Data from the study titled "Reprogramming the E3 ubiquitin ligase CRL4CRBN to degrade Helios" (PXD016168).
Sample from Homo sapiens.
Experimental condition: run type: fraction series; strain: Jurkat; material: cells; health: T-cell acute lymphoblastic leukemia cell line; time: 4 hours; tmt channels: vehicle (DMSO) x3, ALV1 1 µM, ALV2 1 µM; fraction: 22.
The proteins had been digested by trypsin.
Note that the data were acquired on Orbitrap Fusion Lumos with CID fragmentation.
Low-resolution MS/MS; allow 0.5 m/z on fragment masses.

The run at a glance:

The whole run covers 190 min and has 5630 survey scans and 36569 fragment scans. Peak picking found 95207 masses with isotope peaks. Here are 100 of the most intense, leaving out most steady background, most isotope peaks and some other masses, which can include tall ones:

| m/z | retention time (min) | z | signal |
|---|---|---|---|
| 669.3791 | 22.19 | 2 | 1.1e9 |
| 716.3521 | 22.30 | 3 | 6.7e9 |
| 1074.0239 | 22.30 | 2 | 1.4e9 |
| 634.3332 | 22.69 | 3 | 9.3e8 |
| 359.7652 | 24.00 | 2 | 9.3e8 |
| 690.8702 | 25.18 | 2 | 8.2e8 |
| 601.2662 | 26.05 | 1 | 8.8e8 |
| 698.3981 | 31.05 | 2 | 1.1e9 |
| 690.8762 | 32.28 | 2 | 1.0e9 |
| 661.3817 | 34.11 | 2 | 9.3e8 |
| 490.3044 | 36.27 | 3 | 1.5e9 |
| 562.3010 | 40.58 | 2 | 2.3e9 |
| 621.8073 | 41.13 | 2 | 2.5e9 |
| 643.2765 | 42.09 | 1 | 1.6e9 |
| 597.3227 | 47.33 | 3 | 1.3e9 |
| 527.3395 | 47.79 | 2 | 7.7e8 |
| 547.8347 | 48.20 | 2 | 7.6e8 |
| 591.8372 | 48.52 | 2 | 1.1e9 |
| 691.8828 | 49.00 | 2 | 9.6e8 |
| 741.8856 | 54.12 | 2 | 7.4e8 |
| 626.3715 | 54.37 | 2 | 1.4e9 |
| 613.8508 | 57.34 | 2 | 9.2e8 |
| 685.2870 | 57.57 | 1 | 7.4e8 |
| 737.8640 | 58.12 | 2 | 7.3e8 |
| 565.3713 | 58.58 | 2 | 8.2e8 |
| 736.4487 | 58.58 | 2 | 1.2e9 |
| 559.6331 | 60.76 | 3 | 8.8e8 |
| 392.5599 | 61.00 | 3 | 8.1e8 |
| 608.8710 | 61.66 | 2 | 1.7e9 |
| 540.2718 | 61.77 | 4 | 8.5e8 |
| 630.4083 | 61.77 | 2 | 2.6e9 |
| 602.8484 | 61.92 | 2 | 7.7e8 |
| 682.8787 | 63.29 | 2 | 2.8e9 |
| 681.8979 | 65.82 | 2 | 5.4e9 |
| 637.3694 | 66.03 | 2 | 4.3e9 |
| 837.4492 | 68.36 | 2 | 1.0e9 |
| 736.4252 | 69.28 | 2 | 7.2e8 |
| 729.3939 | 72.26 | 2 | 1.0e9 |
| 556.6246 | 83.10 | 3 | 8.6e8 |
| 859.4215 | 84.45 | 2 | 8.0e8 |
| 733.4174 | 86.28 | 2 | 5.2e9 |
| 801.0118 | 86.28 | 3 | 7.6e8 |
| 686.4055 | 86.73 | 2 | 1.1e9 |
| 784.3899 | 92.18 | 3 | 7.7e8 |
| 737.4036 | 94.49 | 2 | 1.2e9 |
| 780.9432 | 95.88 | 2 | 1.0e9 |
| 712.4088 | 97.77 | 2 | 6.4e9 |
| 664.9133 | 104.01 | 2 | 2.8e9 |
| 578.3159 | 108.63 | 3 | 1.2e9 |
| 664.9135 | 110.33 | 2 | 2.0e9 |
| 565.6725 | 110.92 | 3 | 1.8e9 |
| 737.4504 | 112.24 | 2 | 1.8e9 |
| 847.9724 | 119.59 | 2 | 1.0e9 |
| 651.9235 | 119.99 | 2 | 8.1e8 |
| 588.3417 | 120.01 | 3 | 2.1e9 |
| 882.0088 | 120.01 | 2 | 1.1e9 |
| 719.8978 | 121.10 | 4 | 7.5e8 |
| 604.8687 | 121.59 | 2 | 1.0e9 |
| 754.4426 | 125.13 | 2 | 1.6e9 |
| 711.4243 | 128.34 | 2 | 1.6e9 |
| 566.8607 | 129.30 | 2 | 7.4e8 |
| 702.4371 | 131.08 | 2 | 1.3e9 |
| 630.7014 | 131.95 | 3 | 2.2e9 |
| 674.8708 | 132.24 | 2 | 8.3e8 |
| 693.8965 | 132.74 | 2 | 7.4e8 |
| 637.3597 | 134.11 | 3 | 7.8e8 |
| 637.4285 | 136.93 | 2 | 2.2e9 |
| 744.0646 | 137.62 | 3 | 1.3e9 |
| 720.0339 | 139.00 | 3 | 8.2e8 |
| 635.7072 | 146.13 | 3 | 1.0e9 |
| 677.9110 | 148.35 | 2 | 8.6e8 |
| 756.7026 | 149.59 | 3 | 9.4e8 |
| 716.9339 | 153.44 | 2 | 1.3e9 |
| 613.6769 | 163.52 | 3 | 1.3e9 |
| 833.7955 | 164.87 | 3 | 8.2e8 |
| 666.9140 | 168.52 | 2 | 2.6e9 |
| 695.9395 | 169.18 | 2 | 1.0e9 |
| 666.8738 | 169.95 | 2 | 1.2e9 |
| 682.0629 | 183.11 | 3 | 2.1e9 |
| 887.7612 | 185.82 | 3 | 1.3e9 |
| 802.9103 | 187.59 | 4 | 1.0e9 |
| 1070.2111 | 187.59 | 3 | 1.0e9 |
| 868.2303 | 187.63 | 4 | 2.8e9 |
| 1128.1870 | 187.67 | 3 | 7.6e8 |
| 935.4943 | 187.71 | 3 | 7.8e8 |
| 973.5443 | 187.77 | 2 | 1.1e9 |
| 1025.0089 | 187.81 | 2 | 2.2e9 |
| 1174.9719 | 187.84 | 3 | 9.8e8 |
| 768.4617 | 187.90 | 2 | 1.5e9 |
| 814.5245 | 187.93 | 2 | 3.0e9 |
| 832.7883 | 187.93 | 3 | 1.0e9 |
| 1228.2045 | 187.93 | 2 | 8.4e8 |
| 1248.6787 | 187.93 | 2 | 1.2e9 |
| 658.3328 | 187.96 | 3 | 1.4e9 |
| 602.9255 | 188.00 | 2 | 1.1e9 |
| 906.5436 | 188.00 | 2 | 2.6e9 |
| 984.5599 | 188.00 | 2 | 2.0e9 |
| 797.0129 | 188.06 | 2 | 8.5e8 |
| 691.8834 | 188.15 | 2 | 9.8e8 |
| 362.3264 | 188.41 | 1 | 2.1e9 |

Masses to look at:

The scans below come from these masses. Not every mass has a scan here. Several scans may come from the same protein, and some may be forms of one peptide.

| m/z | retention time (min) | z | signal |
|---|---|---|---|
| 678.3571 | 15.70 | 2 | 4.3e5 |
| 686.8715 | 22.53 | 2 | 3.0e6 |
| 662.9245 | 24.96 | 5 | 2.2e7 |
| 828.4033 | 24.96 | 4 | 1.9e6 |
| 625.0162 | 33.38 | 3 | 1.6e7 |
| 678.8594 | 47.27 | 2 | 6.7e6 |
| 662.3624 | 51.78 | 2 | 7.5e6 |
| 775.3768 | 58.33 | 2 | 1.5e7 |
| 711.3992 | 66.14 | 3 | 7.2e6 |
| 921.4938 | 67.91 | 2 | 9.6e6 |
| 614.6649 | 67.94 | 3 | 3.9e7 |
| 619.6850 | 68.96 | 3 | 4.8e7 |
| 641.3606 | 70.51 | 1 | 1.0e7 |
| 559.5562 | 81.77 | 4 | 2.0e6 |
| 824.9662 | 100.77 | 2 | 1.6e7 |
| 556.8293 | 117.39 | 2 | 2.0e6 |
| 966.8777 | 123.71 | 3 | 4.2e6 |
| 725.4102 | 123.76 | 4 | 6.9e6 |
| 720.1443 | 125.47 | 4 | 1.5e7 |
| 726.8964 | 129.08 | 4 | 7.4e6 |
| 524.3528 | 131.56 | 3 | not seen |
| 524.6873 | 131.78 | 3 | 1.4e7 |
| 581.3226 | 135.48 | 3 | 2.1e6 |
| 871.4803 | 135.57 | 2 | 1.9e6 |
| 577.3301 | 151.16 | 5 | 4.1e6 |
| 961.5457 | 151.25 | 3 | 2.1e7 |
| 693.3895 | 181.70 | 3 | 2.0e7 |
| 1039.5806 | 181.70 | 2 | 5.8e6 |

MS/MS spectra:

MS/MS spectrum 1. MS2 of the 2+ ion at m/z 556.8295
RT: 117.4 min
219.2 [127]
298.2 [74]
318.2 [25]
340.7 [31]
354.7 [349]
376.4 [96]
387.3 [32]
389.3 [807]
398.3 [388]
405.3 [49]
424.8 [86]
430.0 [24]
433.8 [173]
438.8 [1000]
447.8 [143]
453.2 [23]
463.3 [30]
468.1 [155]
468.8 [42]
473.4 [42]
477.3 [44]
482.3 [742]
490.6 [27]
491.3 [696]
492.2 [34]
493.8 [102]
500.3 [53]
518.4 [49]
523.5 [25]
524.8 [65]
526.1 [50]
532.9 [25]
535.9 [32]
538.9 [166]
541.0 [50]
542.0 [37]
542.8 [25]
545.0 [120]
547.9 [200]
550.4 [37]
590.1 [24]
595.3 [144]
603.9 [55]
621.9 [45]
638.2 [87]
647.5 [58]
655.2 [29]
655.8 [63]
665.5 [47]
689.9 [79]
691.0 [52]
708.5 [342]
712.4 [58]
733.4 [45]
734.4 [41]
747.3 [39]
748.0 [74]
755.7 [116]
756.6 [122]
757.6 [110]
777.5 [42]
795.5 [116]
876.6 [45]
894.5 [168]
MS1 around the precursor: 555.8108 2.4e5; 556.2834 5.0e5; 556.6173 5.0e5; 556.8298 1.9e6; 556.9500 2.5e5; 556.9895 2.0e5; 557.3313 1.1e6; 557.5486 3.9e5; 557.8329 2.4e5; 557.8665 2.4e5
Proposed peptides:
- [TMT6plex]-DHLLSVSL - 99%
Source protein: WD repeat-containing protein 1 (WDR1, O75083)
Peak assignments:
219.2	y2
318.2	y3
405.3	y4
518.4	y5
482.3	b2
595.3	b3
708.5	b4
354.7	b4²⁺
795.5	b5
398.3	b5²⁺
894.5	b6
447.8	b6²⁺
491.3	b7²⁺
387.3	y4-H2O
500.3	y5-H2O
777.5	b5-H2O
876.6	b6-H2O
547.9	precursor-H2O²⁺

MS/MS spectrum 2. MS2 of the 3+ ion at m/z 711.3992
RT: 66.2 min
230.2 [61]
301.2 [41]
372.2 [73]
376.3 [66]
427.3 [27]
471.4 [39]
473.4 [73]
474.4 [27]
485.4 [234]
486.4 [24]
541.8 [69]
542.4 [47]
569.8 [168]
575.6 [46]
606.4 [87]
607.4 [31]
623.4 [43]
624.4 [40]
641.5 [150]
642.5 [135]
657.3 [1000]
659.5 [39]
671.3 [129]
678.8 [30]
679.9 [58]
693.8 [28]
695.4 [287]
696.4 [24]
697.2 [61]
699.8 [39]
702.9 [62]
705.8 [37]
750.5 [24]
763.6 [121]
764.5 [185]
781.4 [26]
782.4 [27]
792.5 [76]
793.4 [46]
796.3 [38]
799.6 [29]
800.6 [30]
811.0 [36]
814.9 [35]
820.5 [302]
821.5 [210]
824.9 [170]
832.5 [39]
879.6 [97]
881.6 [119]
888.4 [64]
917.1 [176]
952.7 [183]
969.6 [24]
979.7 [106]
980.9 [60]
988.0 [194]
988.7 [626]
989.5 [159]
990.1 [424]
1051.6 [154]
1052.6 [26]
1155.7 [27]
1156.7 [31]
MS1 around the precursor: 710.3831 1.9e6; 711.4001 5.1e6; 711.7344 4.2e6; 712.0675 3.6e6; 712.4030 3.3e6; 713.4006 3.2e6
Proposed peptides:
- [TMT6plex]-AALGYDYK[TMT6plex]GETEK[TMT6plex] - 99%
Source protein: Hematopoietic lineage cell-specific protein (HCLS1, P14317)
Peak assignments:
376.3	y1
606.4	y3
792.5	y5
657.3	y7²⁺
824.9	y10²⁺
301.2	b1
372.2	b2
485.4	b3
542.4	b4
820.5	b6
671.3	b8²⁺
486.4	b3 M+1
607.4	y3 M+1
793.4	y5 M+1

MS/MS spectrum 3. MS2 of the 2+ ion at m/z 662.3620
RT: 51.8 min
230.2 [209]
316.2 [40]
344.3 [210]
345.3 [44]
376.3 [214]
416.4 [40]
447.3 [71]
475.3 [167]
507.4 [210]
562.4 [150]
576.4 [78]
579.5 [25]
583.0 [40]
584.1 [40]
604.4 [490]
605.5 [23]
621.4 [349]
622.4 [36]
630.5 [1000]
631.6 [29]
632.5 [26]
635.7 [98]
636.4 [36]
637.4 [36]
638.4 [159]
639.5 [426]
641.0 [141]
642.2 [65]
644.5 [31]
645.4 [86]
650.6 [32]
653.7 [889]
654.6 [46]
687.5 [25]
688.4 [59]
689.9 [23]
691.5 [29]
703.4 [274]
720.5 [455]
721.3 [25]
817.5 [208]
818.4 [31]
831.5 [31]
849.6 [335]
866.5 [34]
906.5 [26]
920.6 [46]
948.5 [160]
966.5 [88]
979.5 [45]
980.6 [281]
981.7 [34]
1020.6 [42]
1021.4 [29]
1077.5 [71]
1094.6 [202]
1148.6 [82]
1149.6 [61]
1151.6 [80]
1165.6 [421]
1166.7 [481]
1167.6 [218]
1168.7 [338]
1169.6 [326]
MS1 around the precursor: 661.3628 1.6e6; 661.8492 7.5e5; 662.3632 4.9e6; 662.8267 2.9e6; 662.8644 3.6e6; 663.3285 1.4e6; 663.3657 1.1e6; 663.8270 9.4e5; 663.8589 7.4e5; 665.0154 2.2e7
Proposed peptides:
- [TMT6plex]-NMEVNMK[TMT6plex] - 99%
Source protein: ATP-dependent RNA helicase DHX29 (DHX29, Q7Z478)
Peak assignments:
376.3	y1
507.4	y2
621.4	y3
720.5	y4
849.6	y5
980.6	y6
344.3	b1
475.3	b2
604.4	b3
703.4	b4
817.5	b5
948.5	b6
831.5	y5-H2O
447.3	a2
576.4	a3
920.6	a6
653.7	precursor-H2O²⁺
605.5	b3 M+1
622.4	y3 M+1
818.4	b5 M+1
981.7	y6 M+1

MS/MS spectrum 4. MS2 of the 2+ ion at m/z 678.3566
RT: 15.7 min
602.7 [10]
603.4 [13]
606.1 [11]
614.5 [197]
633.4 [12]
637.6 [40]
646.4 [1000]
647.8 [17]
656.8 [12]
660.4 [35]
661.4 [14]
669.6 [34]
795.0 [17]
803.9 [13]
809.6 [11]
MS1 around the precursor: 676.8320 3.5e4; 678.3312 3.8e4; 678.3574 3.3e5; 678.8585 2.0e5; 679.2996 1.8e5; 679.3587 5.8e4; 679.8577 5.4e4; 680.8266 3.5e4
Proposed peptides:
- [TMT6plex]-NM[Oxidation]EVNM[Oxidation]K[TMT6plex] - 60%
- another sequence or form - 40%
Source protein: ATP-dependent RNA helicase DHX29 (DHX29, Q7Z478), if the peptide is right
Peak assignments:
637.6	y3
669.6	precursor-H2O²⁺

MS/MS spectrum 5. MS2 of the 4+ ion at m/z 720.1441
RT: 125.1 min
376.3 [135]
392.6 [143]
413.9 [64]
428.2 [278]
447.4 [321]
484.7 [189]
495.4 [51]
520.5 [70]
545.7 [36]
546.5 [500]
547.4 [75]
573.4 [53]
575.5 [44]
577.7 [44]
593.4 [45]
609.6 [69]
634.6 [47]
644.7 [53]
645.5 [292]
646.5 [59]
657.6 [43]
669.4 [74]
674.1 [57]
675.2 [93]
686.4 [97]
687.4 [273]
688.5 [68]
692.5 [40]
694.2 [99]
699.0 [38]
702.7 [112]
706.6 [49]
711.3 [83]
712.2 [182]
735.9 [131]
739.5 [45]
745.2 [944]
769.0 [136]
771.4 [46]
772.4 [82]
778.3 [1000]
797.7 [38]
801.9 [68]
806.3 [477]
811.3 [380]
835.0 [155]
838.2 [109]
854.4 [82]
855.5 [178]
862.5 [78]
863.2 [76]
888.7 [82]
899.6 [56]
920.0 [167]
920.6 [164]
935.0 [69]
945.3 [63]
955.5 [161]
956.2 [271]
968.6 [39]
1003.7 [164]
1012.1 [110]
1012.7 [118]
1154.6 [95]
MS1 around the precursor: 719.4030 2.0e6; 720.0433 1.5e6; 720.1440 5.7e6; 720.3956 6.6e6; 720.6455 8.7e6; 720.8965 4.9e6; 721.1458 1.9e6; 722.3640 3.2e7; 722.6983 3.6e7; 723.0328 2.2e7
Proposed peptides:
- [TMT6plex]-N[Deamidated]IDNPALADIYTEHAHQVVVAK[TMT6plex] - 75%
- [TMT6plex]-NIDN[Deamidated]PALADIYTEHAHQVVVAK[TMT6plex] - 20%
These differ only in where the modification sits.
Source protein: WD repeat-containing protein 1 (WDR1, O75083)
Peak assignments for the leading candidate:
376.3	y1
447.4	y2
546.5	y3
645.5	y4
609.6	y9²⁺
674.1	y10²⁺
806.3	y12²⁺
862.5	y13²⁺
920.0	y14²⁺
955.5	y15²⁺
1012.1	y16²⁺
675.2	y16³⁺
573.4	b3
687.4	b4
855.5	b6
968.6	b7
1154.6	b9
899.6	b14²⁺
935.0	b15²⁺
1003.7	b16²⁺
712.2	b17³⁺
745.2	b18³⁺
778.3	b19³⁺
811.3	b20³⁺
835.0	b21³⁺
547.4	y3 M+1
646.5	y4 M+1
688.5	b4 M+1

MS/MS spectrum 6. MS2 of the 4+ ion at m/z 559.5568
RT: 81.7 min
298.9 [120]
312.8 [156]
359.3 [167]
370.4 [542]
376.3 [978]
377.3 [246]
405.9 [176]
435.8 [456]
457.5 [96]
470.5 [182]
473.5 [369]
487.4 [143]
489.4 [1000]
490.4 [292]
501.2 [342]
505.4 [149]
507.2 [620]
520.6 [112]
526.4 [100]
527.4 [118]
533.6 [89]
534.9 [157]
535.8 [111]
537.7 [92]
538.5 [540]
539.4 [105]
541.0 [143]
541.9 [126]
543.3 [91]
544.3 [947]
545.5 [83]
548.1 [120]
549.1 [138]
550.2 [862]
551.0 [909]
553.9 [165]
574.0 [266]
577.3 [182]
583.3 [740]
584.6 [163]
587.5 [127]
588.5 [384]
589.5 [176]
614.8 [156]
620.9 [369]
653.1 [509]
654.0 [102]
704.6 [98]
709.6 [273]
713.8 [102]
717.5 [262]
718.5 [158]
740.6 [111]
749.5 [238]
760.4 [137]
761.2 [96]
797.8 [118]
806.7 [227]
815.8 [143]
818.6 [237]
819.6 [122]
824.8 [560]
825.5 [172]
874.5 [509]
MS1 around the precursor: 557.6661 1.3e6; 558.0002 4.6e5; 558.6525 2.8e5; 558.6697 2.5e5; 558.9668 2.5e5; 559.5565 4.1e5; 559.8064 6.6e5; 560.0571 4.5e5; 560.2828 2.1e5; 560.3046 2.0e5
Proposed peptides:
- [TMT6plex]-EQHDAEVEHLTEVLK[TMT6plex] - 99%
Source protein: Coiled-coil domain-containing protein 138 (CCDC138, Q96M89)
Peak assignments:
376.3	y1
489.4	y2
588.5	y3
717.5	y4
818.6	y5
534.9	y7²⁺
806.7	y12²⁺
487.4	b2
312.8	b3²⁺
370.4	b4²⁺
405.9	b5²⁺
653.1	b9²⁺
435.8	b9³⁺
709.6	b10²⁺
473.5	b10³⁺
507.2	b11³⁺
824.8	b12²⁺
550.2	b12³⁺
583.3	b13³⁺
377.3	y1 M+1
490.4	y2 M+1
589.5	y3 M+1
718.5	y4 M+1
819.6	y5 M+1

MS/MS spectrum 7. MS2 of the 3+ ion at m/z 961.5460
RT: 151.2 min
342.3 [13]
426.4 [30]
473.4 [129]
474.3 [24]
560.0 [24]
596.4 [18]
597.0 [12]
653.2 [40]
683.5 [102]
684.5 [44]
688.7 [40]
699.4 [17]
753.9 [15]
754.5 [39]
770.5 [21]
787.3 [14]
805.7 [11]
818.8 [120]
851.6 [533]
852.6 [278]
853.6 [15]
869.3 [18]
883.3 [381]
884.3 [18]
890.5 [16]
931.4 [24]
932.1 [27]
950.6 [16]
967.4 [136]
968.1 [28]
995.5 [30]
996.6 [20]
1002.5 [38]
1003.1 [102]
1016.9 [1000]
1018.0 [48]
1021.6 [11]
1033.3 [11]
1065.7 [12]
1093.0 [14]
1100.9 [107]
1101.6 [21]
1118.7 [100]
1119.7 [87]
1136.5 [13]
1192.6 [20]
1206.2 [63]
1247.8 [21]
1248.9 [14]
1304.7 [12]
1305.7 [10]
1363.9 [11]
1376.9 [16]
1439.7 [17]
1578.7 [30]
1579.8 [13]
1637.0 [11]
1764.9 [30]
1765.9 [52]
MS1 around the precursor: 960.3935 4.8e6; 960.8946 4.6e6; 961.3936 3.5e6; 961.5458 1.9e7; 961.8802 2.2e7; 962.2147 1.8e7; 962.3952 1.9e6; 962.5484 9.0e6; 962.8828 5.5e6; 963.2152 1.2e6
Proposed peptides:
- [TMT6plex]-RSPEAPQPVIAMEEPAVPAPLPK[TMT6plex] - 99%
Source protein: Hematopoietic lineage cell-specific protein (HCLS1, P14317)
Peak assignments:
683.5	y4
851.6	y6
426.4	y6²⁺
950.6	y7
1021.6	y8
1118.7	y9
560.0	y9²⁺
1247.8	y10
1376.9	y11
699.4	b4
770.5	b5
995.5	b7
653.2	b10²⁺
818.8	b13²⁺
1764.9	b14
883.3	b14²⁺
931.4	b15²⁺
967.4	b16²⁺
1016.9	b17²⁺
1100.9	b19²⁺
1101.6	y9-NH3
473.4	y2 or b2
684.5	y4 M+1
852.6	y6 M+1
996.6	b7 M+1
1119.7	y9 M+1
1248.9	y10 M+1

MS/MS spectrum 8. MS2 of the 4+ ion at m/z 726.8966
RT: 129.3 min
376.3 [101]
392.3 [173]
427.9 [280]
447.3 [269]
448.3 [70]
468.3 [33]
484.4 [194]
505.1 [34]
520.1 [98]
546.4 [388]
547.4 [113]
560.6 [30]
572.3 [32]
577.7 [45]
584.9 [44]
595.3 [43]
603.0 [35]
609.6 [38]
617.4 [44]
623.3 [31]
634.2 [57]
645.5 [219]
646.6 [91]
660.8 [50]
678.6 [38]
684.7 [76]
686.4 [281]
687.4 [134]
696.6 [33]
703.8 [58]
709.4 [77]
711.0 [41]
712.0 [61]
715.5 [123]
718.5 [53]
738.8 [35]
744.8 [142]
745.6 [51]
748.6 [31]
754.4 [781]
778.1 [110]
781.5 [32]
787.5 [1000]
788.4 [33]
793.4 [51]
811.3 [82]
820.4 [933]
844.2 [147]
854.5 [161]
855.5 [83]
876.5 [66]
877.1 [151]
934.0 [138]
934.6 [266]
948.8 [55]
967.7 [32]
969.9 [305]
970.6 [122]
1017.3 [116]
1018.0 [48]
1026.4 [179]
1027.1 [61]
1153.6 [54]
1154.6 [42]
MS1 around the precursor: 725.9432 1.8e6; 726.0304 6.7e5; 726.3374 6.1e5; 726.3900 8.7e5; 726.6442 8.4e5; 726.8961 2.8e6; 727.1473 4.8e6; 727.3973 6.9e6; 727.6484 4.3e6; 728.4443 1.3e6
Proposed peptides:
- [TMT6plex]-NIDNPALADIYT[Formyl]EHAHQVVVAK[TMT6plex] - 80%
- another sequence or form - 20%
Source protein: WD repeat-containing protein 1 (WDR1, O75083), if the peptide is right
Peak assignments:
376.3	y1
447.3	y2
546.4	y3
645.5	y4
876.5	y13²⁺
934.0	y14²⁺
969.9	y15²⁺
1026.4	y16²⁺
572.3	b3
686.4	b4
392.3	b5²⁺
854.5	b6
967.7	b7
484.4	b7²⁺
520.1	b8²⁺
1153.6	b9
715.5	b11²⁺
754.4	b18³⁺
787.5	b19³⁺
427.9	b6²⁺ or y6-H2O²⁺
820.4	y12²⁺ or b20³⁺
1017.3	b16²⁺ or y16-H2O²⁺
448.3	y2 M+1
547.4	y3 M+1
646.6	y4 M+1
687.4	b4 M+1
855.5	b6 M+1
1154.6	b9 M+1

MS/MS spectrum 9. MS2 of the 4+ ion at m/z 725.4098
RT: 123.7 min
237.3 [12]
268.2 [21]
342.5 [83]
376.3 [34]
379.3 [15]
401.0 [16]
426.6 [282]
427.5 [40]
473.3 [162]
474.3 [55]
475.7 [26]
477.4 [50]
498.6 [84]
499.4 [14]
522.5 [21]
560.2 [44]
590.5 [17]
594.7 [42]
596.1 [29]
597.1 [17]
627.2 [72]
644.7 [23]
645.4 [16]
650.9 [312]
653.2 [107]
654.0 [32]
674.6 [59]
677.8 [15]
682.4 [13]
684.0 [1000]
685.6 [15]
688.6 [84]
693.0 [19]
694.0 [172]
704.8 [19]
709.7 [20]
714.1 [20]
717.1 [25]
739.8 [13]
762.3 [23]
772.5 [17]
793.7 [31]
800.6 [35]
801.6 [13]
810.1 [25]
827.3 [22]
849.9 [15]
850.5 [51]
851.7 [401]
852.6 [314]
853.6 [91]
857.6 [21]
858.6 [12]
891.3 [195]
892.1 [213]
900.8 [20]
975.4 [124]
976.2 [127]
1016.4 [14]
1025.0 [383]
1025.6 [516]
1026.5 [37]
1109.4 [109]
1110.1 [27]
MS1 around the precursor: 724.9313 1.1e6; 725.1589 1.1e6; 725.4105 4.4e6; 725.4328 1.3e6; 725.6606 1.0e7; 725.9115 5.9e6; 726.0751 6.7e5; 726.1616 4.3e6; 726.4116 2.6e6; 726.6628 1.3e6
Relative to scan 7, this peptide measures about 15.99 Da heavier. Shared peaks include scan 7's b10²⁺, y6, y6²⁺ and y9²⁺. Shifted by that mass, divided by the ion's charge: that scan's b14²⁺ to 891.3, b16²⁺ to 975.4, b17²⁺ to 1025.0.
Proposed peptides:
- [TMT6plex]-RSPEAPQPVIAM[Oxidation]EEPAVPAPLPK[TMT6plex] - 99%
Source protein: Hematopoietic lineage cell-specific protein (HCLS1, P14317)
Peak assignments:
376.3	y1
342.5	y4²⁺
851.7	y6
426.6	y6²⁺
560.2	y9²⁺
498.6	b7²⁺
653.2	b10²⁺
688.6	b11²⁺
891.3	b14²⁺
975.4	b16²⁺
1025.0	b17²⁺
850.5	b6-NH3
473.3	y2 or b2

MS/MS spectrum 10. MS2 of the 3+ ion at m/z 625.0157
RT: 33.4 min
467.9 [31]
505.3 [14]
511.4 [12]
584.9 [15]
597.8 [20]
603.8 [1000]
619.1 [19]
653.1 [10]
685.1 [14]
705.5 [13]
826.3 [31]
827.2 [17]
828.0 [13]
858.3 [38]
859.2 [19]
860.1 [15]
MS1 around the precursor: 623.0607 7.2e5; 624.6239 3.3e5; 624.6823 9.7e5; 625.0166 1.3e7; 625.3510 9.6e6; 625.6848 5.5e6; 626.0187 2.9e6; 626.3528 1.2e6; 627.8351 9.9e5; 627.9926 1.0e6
Proposed peptides:
- [TMT6plex]-AK[TMT6plex]FESM[Oxidation]AEEK[TMT6plex] - 90%
Source protein: Hematopoietic lineage cell-specific protein (HCLS1, P14317)
Peak assignments:
467.9	b4²⁺

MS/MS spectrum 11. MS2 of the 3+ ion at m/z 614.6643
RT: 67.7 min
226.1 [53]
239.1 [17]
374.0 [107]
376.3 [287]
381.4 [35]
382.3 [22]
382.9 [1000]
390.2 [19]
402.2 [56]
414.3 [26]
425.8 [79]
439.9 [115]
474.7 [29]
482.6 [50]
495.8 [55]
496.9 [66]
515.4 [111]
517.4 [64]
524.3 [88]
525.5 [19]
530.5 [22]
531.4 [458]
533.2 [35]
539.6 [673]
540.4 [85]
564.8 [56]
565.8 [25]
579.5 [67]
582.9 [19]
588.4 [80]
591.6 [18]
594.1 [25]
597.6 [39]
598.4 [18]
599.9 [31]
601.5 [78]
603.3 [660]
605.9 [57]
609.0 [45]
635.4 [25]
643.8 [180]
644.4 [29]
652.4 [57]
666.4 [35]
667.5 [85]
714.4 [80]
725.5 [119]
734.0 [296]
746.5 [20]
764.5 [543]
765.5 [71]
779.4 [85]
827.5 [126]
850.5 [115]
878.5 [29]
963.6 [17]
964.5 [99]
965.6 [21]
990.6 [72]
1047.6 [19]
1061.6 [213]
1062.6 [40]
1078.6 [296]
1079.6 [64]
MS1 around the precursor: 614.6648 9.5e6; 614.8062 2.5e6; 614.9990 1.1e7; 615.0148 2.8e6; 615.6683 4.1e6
Proposed peptides:
- [TMT6plex]-DAYSLANNPQYK[TMT6plex] - 99%
Source protein: Calpain-7 (CAPN7, Q9Y6W3)
Peak assignments:
376.3	y1
667.5	y3
764.5	y4
382.9	y4²⁺
878.5	y5
439.9	y5²⁺
496.9	y6²⁺
714.4	y10²⁺
666.4	b4
779.4	b5
850.5	b6
425.8	b6²⁺
964.5	b7
1078.6	b8
588.4	b9²⁺
652.4	b10²⁺
734.0	b11²⁺
746.5	y4-H2O
1061.6	b8-NH3
539.6	b8²⁺ or y2
765.5	y4 M+1
965.6	b7 M+1
1062.6	b8-NH3 M+1
1079.6	b8 M+1

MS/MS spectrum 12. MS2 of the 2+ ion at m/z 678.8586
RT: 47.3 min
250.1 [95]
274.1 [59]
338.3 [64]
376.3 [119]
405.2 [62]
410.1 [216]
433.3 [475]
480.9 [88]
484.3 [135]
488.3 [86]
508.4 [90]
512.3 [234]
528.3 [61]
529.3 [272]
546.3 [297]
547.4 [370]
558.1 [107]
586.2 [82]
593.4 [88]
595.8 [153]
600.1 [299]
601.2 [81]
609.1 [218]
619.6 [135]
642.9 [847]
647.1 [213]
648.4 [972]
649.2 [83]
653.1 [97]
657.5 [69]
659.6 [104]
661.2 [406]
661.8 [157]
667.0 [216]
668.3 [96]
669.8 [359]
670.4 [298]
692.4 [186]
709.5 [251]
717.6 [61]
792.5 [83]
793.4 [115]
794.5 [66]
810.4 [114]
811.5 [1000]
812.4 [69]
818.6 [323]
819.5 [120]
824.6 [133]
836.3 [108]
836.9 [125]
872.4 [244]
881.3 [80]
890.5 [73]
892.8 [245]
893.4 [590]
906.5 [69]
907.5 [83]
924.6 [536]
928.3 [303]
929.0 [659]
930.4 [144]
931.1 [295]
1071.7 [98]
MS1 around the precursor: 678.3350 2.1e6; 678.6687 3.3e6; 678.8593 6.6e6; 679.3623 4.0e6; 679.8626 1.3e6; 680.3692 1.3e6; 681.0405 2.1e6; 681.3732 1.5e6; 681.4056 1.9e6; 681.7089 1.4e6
Proposed peptides:
- GNNFLYTNGK[TMT6plex] - 99%
Source protein: WD repeat-containing protein 1 (WDR1, O75083)
Peak assignments:
376.3	y1
547.4	y3
648.4	y4
811.5	y5
924.6	y6
1071.7	y7
593.4	y8²⁺
546.3	b5
709.5	b6
810.4	b7
528.3	b5-H2O
692.4	b6-NH3
792.5	b7-H2O
793.4	b7-NH3
907.5	b8-NH3
405.2	a4
433.3	b4 or y2
529.3	b5-NH3 or y3-H2O
669.8	precursor-H2O²⁺
812.4	y5 M+1

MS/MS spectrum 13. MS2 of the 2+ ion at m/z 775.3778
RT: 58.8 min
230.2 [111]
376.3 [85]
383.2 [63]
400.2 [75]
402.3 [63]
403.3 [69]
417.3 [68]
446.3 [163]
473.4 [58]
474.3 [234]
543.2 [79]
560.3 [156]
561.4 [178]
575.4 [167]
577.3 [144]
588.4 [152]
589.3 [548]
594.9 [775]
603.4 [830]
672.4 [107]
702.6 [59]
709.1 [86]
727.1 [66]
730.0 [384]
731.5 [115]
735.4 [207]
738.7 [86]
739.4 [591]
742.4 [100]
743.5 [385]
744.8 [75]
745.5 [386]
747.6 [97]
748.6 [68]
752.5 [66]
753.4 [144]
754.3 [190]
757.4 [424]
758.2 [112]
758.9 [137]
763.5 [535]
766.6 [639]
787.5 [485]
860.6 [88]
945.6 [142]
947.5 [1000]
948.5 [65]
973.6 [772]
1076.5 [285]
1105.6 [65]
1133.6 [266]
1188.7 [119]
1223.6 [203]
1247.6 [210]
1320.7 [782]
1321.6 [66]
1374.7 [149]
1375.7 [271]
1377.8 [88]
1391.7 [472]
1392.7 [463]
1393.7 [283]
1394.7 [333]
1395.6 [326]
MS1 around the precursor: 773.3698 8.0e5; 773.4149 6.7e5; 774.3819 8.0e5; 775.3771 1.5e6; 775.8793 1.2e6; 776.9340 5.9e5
Proposed peptides:
- [TMT6plex]-PFEC[Carbamidomethyl]PIC[Carbamidomethyl]NQR - 99%
Source protein: Vascular endothelial zinc finger 1 (VEZF1, Q14119)
Peak assignments:
417.3	y3
577.3	y4
787.5	y6
947.5	y7
1076.5	y8
1223.6	y9
474.3	b2
603.4	b3
763.5	b4
860.6	b5
973.6	b6
1133.6	b7
1247.6	b8
1375.7	b9
400.2	y3-NH3
560.3	y4-NH3
672.4	y5-H2O
745.5	b4-H2O
446.3	a2
575.4	a3
735.4	a4
945.6	a6
1105.6	a7
766.6	precursor-H2O²⁺
948.5	y7 M+1

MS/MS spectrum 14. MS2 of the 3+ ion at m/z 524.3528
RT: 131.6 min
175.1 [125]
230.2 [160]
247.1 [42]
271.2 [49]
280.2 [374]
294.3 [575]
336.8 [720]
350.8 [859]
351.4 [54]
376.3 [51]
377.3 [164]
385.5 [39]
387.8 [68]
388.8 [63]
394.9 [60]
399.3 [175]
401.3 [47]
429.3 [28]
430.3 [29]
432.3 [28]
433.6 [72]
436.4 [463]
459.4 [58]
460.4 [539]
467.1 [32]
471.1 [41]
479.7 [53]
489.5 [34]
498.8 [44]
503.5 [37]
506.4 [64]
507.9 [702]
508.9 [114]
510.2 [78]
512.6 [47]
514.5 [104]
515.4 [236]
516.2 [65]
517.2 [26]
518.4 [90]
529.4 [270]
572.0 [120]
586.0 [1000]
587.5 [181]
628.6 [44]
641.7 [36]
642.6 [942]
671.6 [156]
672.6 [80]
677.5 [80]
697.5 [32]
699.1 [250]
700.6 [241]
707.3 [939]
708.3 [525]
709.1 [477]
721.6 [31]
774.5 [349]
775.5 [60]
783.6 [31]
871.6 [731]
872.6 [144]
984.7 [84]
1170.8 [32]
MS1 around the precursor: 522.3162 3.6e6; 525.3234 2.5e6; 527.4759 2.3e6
Proposed peptides:
- [TMT6plex]-K[TMT6plex]LPPYIILR - 99%
Source protein: Pogo transposable element with KRAB domain (POGK, Q9P215)
Peak assignments:
175.1	y1
401.3	y3
514.5	y4
677.5	y5
774.5	y6
387.8	y6²⁺
871.6	y7
436.4	y7²⁺
984.7	y8
587.5	b1
294.3	b1²⁺
700.6	b2
350.8	b2²⁺
399.3	b3²⁺
529.4	b5²⁺
1170.8	b6
586.0	b6²⁺
642.6	b7²⁺
699.1	b8²⁺
271.2	y2-NH3
518.4	precursor-H2O³⁺
775.5	y6 M+1
872.6	y7 M+1

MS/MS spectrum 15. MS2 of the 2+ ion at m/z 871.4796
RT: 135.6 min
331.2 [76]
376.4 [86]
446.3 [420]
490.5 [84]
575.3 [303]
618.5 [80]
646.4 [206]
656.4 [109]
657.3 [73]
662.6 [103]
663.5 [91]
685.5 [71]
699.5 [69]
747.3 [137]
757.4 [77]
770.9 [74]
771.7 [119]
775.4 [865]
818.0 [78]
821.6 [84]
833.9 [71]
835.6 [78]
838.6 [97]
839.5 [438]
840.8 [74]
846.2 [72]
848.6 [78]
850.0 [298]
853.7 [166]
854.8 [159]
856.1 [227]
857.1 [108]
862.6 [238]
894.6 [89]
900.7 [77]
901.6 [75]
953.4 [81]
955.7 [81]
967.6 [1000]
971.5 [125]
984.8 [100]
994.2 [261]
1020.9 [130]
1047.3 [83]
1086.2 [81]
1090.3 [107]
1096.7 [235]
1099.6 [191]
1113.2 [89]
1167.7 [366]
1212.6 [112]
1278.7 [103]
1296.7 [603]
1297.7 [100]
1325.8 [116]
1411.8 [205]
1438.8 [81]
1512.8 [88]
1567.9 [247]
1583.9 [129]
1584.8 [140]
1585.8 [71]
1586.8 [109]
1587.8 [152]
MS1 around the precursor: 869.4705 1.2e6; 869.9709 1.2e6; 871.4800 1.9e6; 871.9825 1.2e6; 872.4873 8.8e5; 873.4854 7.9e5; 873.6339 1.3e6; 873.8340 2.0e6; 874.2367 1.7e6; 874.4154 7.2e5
Proposed peptides:
- [TMT6plex]-TDEAEPVGALLLER - 99%
Source protein: Pleckstrin homology domain-containing family J member 1 (PLEKHJ1, Q9NW61)
Peak assignments:
967.6	y9
1096.7	y10
1167.7	y11
1296.7	y12
1411.8	y13
331.2	b1
446.3	b2
575.3	b3
646.4	b4
775.4	b5
971.5	b7
1099.6	b9
1212.6	b10
1325.8	b11
1438.8	b12
1567.9	b13
757.4	b5-H2O
953.4	b7-H2O
747.3	a5
862.6	precursor-H2O²⁺
1297.7	y12 M+1

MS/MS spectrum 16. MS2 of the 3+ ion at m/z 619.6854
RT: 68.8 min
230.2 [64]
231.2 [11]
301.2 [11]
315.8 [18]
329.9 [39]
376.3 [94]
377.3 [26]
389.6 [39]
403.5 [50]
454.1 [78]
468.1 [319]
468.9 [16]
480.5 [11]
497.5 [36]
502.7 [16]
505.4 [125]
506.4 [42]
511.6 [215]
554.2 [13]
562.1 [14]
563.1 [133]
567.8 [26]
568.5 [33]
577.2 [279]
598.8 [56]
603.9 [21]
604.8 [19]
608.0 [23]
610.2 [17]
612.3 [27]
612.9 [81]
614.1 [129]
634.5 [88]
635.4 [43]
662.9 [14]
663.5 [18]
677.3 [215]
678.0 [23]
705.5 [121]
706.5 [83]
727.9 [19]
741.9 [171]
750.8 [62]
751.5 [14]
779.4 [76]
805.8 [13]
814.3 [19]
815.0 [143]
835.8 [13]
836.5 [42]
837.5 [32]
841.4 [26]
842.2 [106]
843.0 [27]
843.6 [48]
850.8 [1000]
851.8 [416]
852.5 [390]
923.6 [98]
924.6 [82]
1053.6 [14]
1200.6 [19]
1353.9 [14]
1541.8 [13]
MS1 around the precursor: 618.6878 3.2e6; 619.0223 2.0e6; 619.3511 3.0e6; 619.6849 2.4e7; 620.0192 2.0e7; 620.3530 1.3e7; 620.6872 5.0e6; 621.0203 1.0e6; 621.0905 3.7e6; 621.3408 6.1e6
Proposed peptides:
- [TMT6plex]-AK[TMT6plex]FESMAEEK[TMT6plex] - 99%
Source protein: Hematopoietic lineage cell-specific protein (HCLS1, P14317)
Peak assignments:
376.3	y1
505.4	y2
634.5	y3
705.5	y4
836.5	y5
923.6	y6
329.9	b2²⁺
403.5	b3²⁺
468.1	b4²⁺
511.6	b5²⁺
577.2	b6²⁺
612.3	b7²⁺
677.3	b8²⁺
614.1	precursor-H2O³⁺
377.3	y1 M+1
506.4	y2 M+1
635.4	y3 M+1

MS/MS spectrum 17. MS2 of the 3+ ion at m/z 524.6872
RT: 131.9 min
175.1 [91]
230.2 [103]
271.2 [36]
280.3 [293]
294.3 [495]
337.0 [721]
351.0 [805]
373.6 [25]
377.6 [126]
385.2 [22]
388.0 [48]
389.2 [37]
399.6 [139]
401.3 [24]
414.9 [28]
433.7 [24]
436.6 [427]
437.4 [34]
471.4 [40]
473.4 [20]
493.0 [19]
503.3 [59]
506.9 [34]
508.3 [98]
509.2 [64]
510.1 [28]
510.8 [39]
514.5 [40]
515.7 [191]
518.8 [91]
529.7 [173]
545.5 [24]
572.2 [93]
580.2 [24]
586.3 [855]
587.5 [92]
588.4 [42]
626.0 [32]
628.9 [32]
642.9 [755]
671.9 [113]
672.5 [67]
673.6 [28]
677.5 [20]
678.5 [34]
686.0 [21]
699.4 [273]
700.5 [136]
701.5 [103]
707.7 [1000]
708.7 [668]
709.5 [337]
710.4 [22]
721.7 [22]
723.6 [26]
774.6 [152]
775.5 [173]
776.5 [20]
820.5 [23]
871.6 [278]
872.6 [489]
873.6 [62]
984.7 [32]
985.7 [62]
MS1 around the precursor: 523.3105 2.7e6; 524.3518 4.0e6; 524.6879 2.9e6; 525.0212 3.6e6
Proposed peptides:
- [TMT6plex]-K[TMT6plex]LPPYIILR via the M+1 peak - 99%
Source protein: Pogo transposable element with KRAB domain (POGK, Q9P215)
Peak assignments:
175.1	y1
401.3	y3
514.5	y4
677.5	y5
774.6	y6
388.0	y6²⁺
871.6	y7
436.6	y7²⁺
984.7	y8
294.3	b1²⁺
351.0	b2²⁺
399.6	b3²⁺
529.7	b5²⁺
586.3	b6²⁺
699.4	b8²⁺
271.2	y2-NH3
672.5	a2
518.8	precursor-H2O³⁺

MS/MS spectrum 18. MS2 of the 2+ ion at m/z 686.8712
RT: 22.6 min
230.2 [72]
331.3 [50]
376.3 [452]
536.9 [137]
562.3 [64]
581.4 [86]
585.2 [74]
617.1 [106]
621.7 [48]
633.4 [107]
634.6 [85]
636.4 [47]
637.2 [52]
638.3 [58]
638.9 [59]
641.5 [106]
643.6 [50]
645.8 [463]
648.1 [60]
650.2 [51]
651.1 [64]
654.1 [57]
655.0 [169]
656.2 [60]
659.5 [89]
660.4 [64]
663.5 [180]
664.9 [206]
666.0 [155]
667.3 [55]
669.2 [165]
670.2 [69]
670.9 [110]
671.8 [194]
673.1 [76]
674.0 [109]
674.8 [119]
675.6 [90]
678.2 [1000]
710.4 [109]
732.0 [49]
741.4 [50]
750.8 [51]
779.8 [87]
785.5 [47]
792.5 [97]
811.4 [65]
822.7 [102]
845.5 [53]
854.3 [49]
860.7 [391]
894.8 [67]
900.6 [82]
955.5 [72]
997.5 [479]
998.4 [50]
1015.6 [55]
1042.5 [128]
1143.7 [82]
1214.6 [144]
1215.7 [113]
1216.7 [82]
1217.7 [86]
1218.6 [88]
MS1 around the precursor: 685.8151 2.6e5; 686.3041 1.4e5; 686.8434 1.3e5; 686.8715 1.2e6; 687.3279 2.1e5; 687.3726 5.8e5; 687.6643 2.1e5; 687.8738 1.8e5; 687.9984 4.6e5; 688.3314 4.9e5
Proposed peptides:
- [TMT6plex]-TSYETADK[TMT6plex] - 99%
Source protein: Calpain-7 (CAPN7, Q9Y6W3)
Peak assignments:
376.3	y1
562.3	y3
663.5	y4
792.5	y5
955.5	y6
1042.5	y7
331.3	b1
581.4	b3
710.4	b4
811.4	b5
997.5	b7
678.2	precursor-H2O²⁺
998.4	b7 M+1

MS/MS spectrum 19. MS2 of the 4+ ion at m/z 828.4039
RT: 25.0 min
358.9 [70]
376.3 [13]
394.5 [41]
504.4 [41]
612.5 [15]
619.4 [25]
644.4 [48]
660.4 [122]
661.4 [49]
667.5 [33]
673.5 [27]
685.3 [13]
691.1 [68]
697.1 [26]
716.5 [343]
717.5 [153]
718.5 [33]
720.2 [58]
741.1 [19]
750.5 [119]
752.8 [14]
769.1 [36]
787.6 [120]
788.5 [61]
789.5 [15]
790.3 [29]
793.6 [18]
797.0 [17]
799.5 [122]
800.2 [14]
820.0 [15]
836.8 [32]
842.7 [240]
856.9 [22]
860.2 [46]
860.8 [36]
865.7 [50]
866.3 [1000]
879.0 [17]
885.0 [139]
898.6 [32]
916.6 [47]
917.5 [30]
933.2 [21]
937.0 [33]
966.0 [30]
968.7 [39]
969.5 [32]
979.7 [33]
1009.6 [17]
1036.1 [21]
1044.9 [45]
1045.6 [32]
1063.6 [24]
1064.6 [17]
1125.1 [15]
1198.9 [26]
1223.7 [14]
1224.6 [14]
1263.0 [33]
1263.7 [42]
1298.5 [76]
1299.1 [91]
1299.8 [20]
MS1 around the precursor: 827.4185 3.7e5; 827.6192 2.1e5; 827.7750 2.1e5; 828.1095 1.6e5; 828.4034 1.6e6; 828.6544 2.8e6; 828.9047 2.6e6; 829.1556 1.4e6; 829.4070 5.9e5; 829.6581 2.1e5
Proposed peptides:
- [TMT6plex]-SVEDVRPHHTDANNQSAC[Carbamidomethyl]FEAPDQK[TMT6plex] - 99%
Source protein: Protein PRRC2C (PRRC2C, Q9Y520)
Peak assignments:
376.3	y1
504.4	y2
619.4	y3
716.5	y4
358.9	y4²⁺
787.6	y5
394.5	y5²⁺
916.6	y6
1063.6	y7
1223.7	y8
660.4	b4
1045.6	y7-H2O
799.5	y19³⁺ or b19³⁺
661.4	b4 M+1
717.5	y4 M+1
788.5	y5 M+1
917.5	y6 M+1
1064.6	y7 M+1

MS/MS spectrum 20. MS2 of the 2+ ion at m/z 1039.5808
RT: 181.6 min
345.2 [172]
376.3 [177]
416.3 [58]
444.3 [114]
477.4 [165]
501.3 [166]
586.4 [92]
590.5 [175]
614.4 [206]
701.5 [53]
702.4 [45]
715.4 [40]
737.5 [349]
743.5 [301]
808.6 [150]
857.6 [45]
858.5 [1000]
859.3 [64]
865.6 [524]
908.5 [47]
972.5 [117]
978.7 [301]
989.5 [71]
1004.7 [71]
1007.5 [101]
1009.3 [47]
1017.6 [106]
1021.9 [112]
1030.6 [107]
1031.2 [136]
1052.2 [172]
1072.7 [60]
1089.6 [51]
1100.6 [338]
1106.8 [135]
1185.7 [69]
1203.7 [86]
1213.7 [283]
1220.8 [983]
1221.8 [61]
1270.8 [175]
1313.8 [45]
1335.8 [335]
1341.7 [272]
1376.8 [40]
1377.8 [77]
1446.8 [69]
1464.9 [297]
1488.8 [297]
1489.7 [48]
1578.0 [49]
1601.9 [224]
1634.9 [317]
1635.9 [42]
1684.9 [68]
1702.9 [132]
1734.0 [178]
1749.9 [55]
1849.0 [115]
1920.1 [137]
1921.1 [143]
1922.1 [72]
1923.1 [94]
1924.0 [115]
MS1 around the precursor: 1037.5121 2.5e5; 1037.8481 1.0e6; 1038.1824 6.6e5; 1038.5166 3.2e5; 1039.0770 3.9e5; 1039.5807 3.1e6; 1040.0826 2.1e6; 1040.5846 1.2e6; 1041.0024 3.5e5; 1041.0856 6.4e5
Proposed peptides:
- [TMT6plex]-DVGIEDNQLGAFLTK[TMT6plex] - 99%
Source protein: Transcription termination factor 3, mitochondrial (MTERF3, Q96E29)
Peak assignments:
376.3	y1
477.4	y2
590.5	y3
737.5	y4
808.6	y5
865.6	y6
978.7	y7
1106.8	y8
1220.8	y9
1335.8	y10
1464.9	y11
1578.0	y12
1634.9	y13
1734.0	y14
345.2	b1
444.3	b2
501.3	b3
614.4	b4
743.5	b5
858.5	b6
972.5	b7
1100.6	b8
1213.7	b9
1270.8	b10
1341.7	b11
1488.8	b12
1601.9	b13
1702.9	b14
1089.6	y8-NH3
1203.7	y9-NH3
1446.8	y11-H2O
1684.9	b14-H2O
416.3	a2
586.4	a4
715.4	a5
1072.7	a8
1185.7	a9
1313.8	a11
1030.6	precursor-H2O²⁺
859.3	b6 M+1
1221.8	y9 M+1
1489.7	b12 M+1
1635.9	y13 M+1

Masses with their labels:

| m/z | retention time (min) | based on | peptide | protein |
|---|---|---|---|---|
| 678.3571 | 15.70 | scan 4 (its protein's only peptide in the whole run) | [TMT6plex]-NM[Oxidation]EVNM[Oxidation]K[TMT6plex] (uncertain) | DHX29, if the peptide is right (rests on one peptide) |
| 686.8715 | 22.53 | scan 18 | [TMT6plex]-TSYETADK[TMT6plex] | CAPN7 |
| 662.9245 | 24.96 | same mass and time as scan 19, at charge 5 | [TMT6plex]-SVEDVRPHHTDANNQSAC[Carbamidomethyl]FEAPDQK[TMT6plex] | PRRC2C |
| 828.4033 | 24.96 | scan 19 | [TMT6plex]-SVEDVRPHHTDANNQSAC[Carbamidomethyl]FEAPDQK[TMT6plex] | PRRC2C |
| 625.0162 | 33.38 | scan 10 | [TMT6plex]-AK[TMT6plex]FESM[Oxidation]AEEK[TMT6plex] | HCLS1 |
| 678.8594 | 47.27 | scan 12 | GNNFLYTNGK[TMT6plex] | WDR1 |
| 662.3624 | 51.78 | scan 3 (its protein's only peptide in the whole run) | [TMT6plex]-NMEVNMK[TMT6plex] | DHX29 (rests on one peptide) |
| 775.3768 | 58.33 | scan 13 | [TMT6plex]-PFEC[Carbamidomethyl]PIC[Carbamidomethyl]NQR | VEZF1 |
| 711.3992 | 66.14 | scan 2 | [TMT6plex]-AALGYDYK[TMT6plex]GETEK[TMT6plex] | HCLS1 |
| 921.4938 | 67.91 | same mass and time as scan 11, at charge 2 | [TMT6plex]-DAYSLANNPQYK[TMT6plex] | CAPN7 |
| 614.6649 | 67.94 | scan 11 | [TMT6plex]-DAYSLANNPQYK[TMT6plex] | CAPN7 |
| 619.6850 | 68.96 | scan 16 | [TMT6plex]-AK[TMT6plex]FESMAEEK[TMT6plex] | HCLS1 |
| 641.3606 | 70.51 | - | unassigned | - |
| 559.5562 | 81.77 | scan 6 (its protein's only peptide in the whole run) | [TMT6plex]-EQHDAEVEHLTEVLK[TMT6plex] | CCDC138 (rests on one peptide) |
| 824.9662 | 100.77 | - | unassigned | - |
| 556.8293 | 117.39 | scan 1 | [TMT6plex]-DHLLSVSL | WDR1 |
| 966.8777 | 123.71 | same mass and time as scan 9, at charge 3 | [TMT6plex]-RSPEAPQPVIAM[Oxidation]EEPAVPAPLPK[TMT6plex] | HCLS1 |
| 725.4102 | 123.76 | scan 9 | [TMT6plex]-RSPEAPQPVIAM[Oxidation]EEPAVPAPLPK[TMT6plex] | HCLS1 |
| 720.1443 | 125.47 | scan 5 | [TMT6plex]-N[Deamidated]IDNPALADIYTEHAHQVVVAK[TMT6plex] (site uncertain) | WDR1 |
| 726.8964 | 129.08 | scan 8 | [TMT6plex]-NIDNPALADIYT[Formyl]EHAHQVVVAK[TMT6plex] (uncertain) | WDR1, if the peptide is right |
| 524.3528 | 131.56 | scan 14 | [TMT6plex]-K[TMT6plex]LPPYIILR | POGK |
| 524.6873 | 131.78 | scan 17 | [TMT6plex]-K[TMT6plex]LPPYIILR via the M+1 peak | POGK |
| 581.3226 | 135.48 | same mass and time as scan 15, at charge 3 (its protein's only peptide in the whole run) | [TMT6plex]-TDEAEPVGALLLER | PLEKHJ1 (rests on one peptide) |
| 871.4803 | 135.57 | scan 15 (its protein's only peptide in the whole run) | [TMT6plex]-TDEAEPVGALLLER | PLEKHJ1 (rests on one peptide) |
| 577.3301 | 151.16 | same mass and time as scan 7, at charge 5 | [TMT6plex]-RSPEAPQPVIAMEEPAVPAPLPK[TMT6plex] | HCLS1 |
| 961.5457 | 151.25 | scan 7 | [TMT6plex]-RSPEAPQPVIAMEEPAVPAPLPK[TMT6plex] | HCLS1 |
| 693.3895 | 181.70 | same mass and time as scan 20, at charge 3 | [TMT6plex]-DVGIEDNQLGAFLTK[TMT6plex] | MTERF3 |
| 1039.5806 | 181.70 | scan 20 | [TMT6plex]-DVGIEDNQLGAFLTK[TMT6plex] | MTERF3 |

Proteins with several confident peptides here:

- Scans 1, 5 and 12: 3 peptides of WD repeat-containing protein 1 (WDR1, O75083). These scans cover residues 29-38, 44-65 and 290-297 of its 606 residues. Scan 8 may belong here too.
- Scans 2, 7, 9, 10 and 16: 3 peptides of Hematopoietic lineage cell-specific protein (HCLS1, P14317). These scans cover residues 171-183, 240-249 and 274-296 of its 486 residues.
- Scans 11 and 18: 2 peptides of Calpain-7 (CAPN7, Q9Y6W3). These scans cover residues 123-130 and 562-573 of its 813 residues.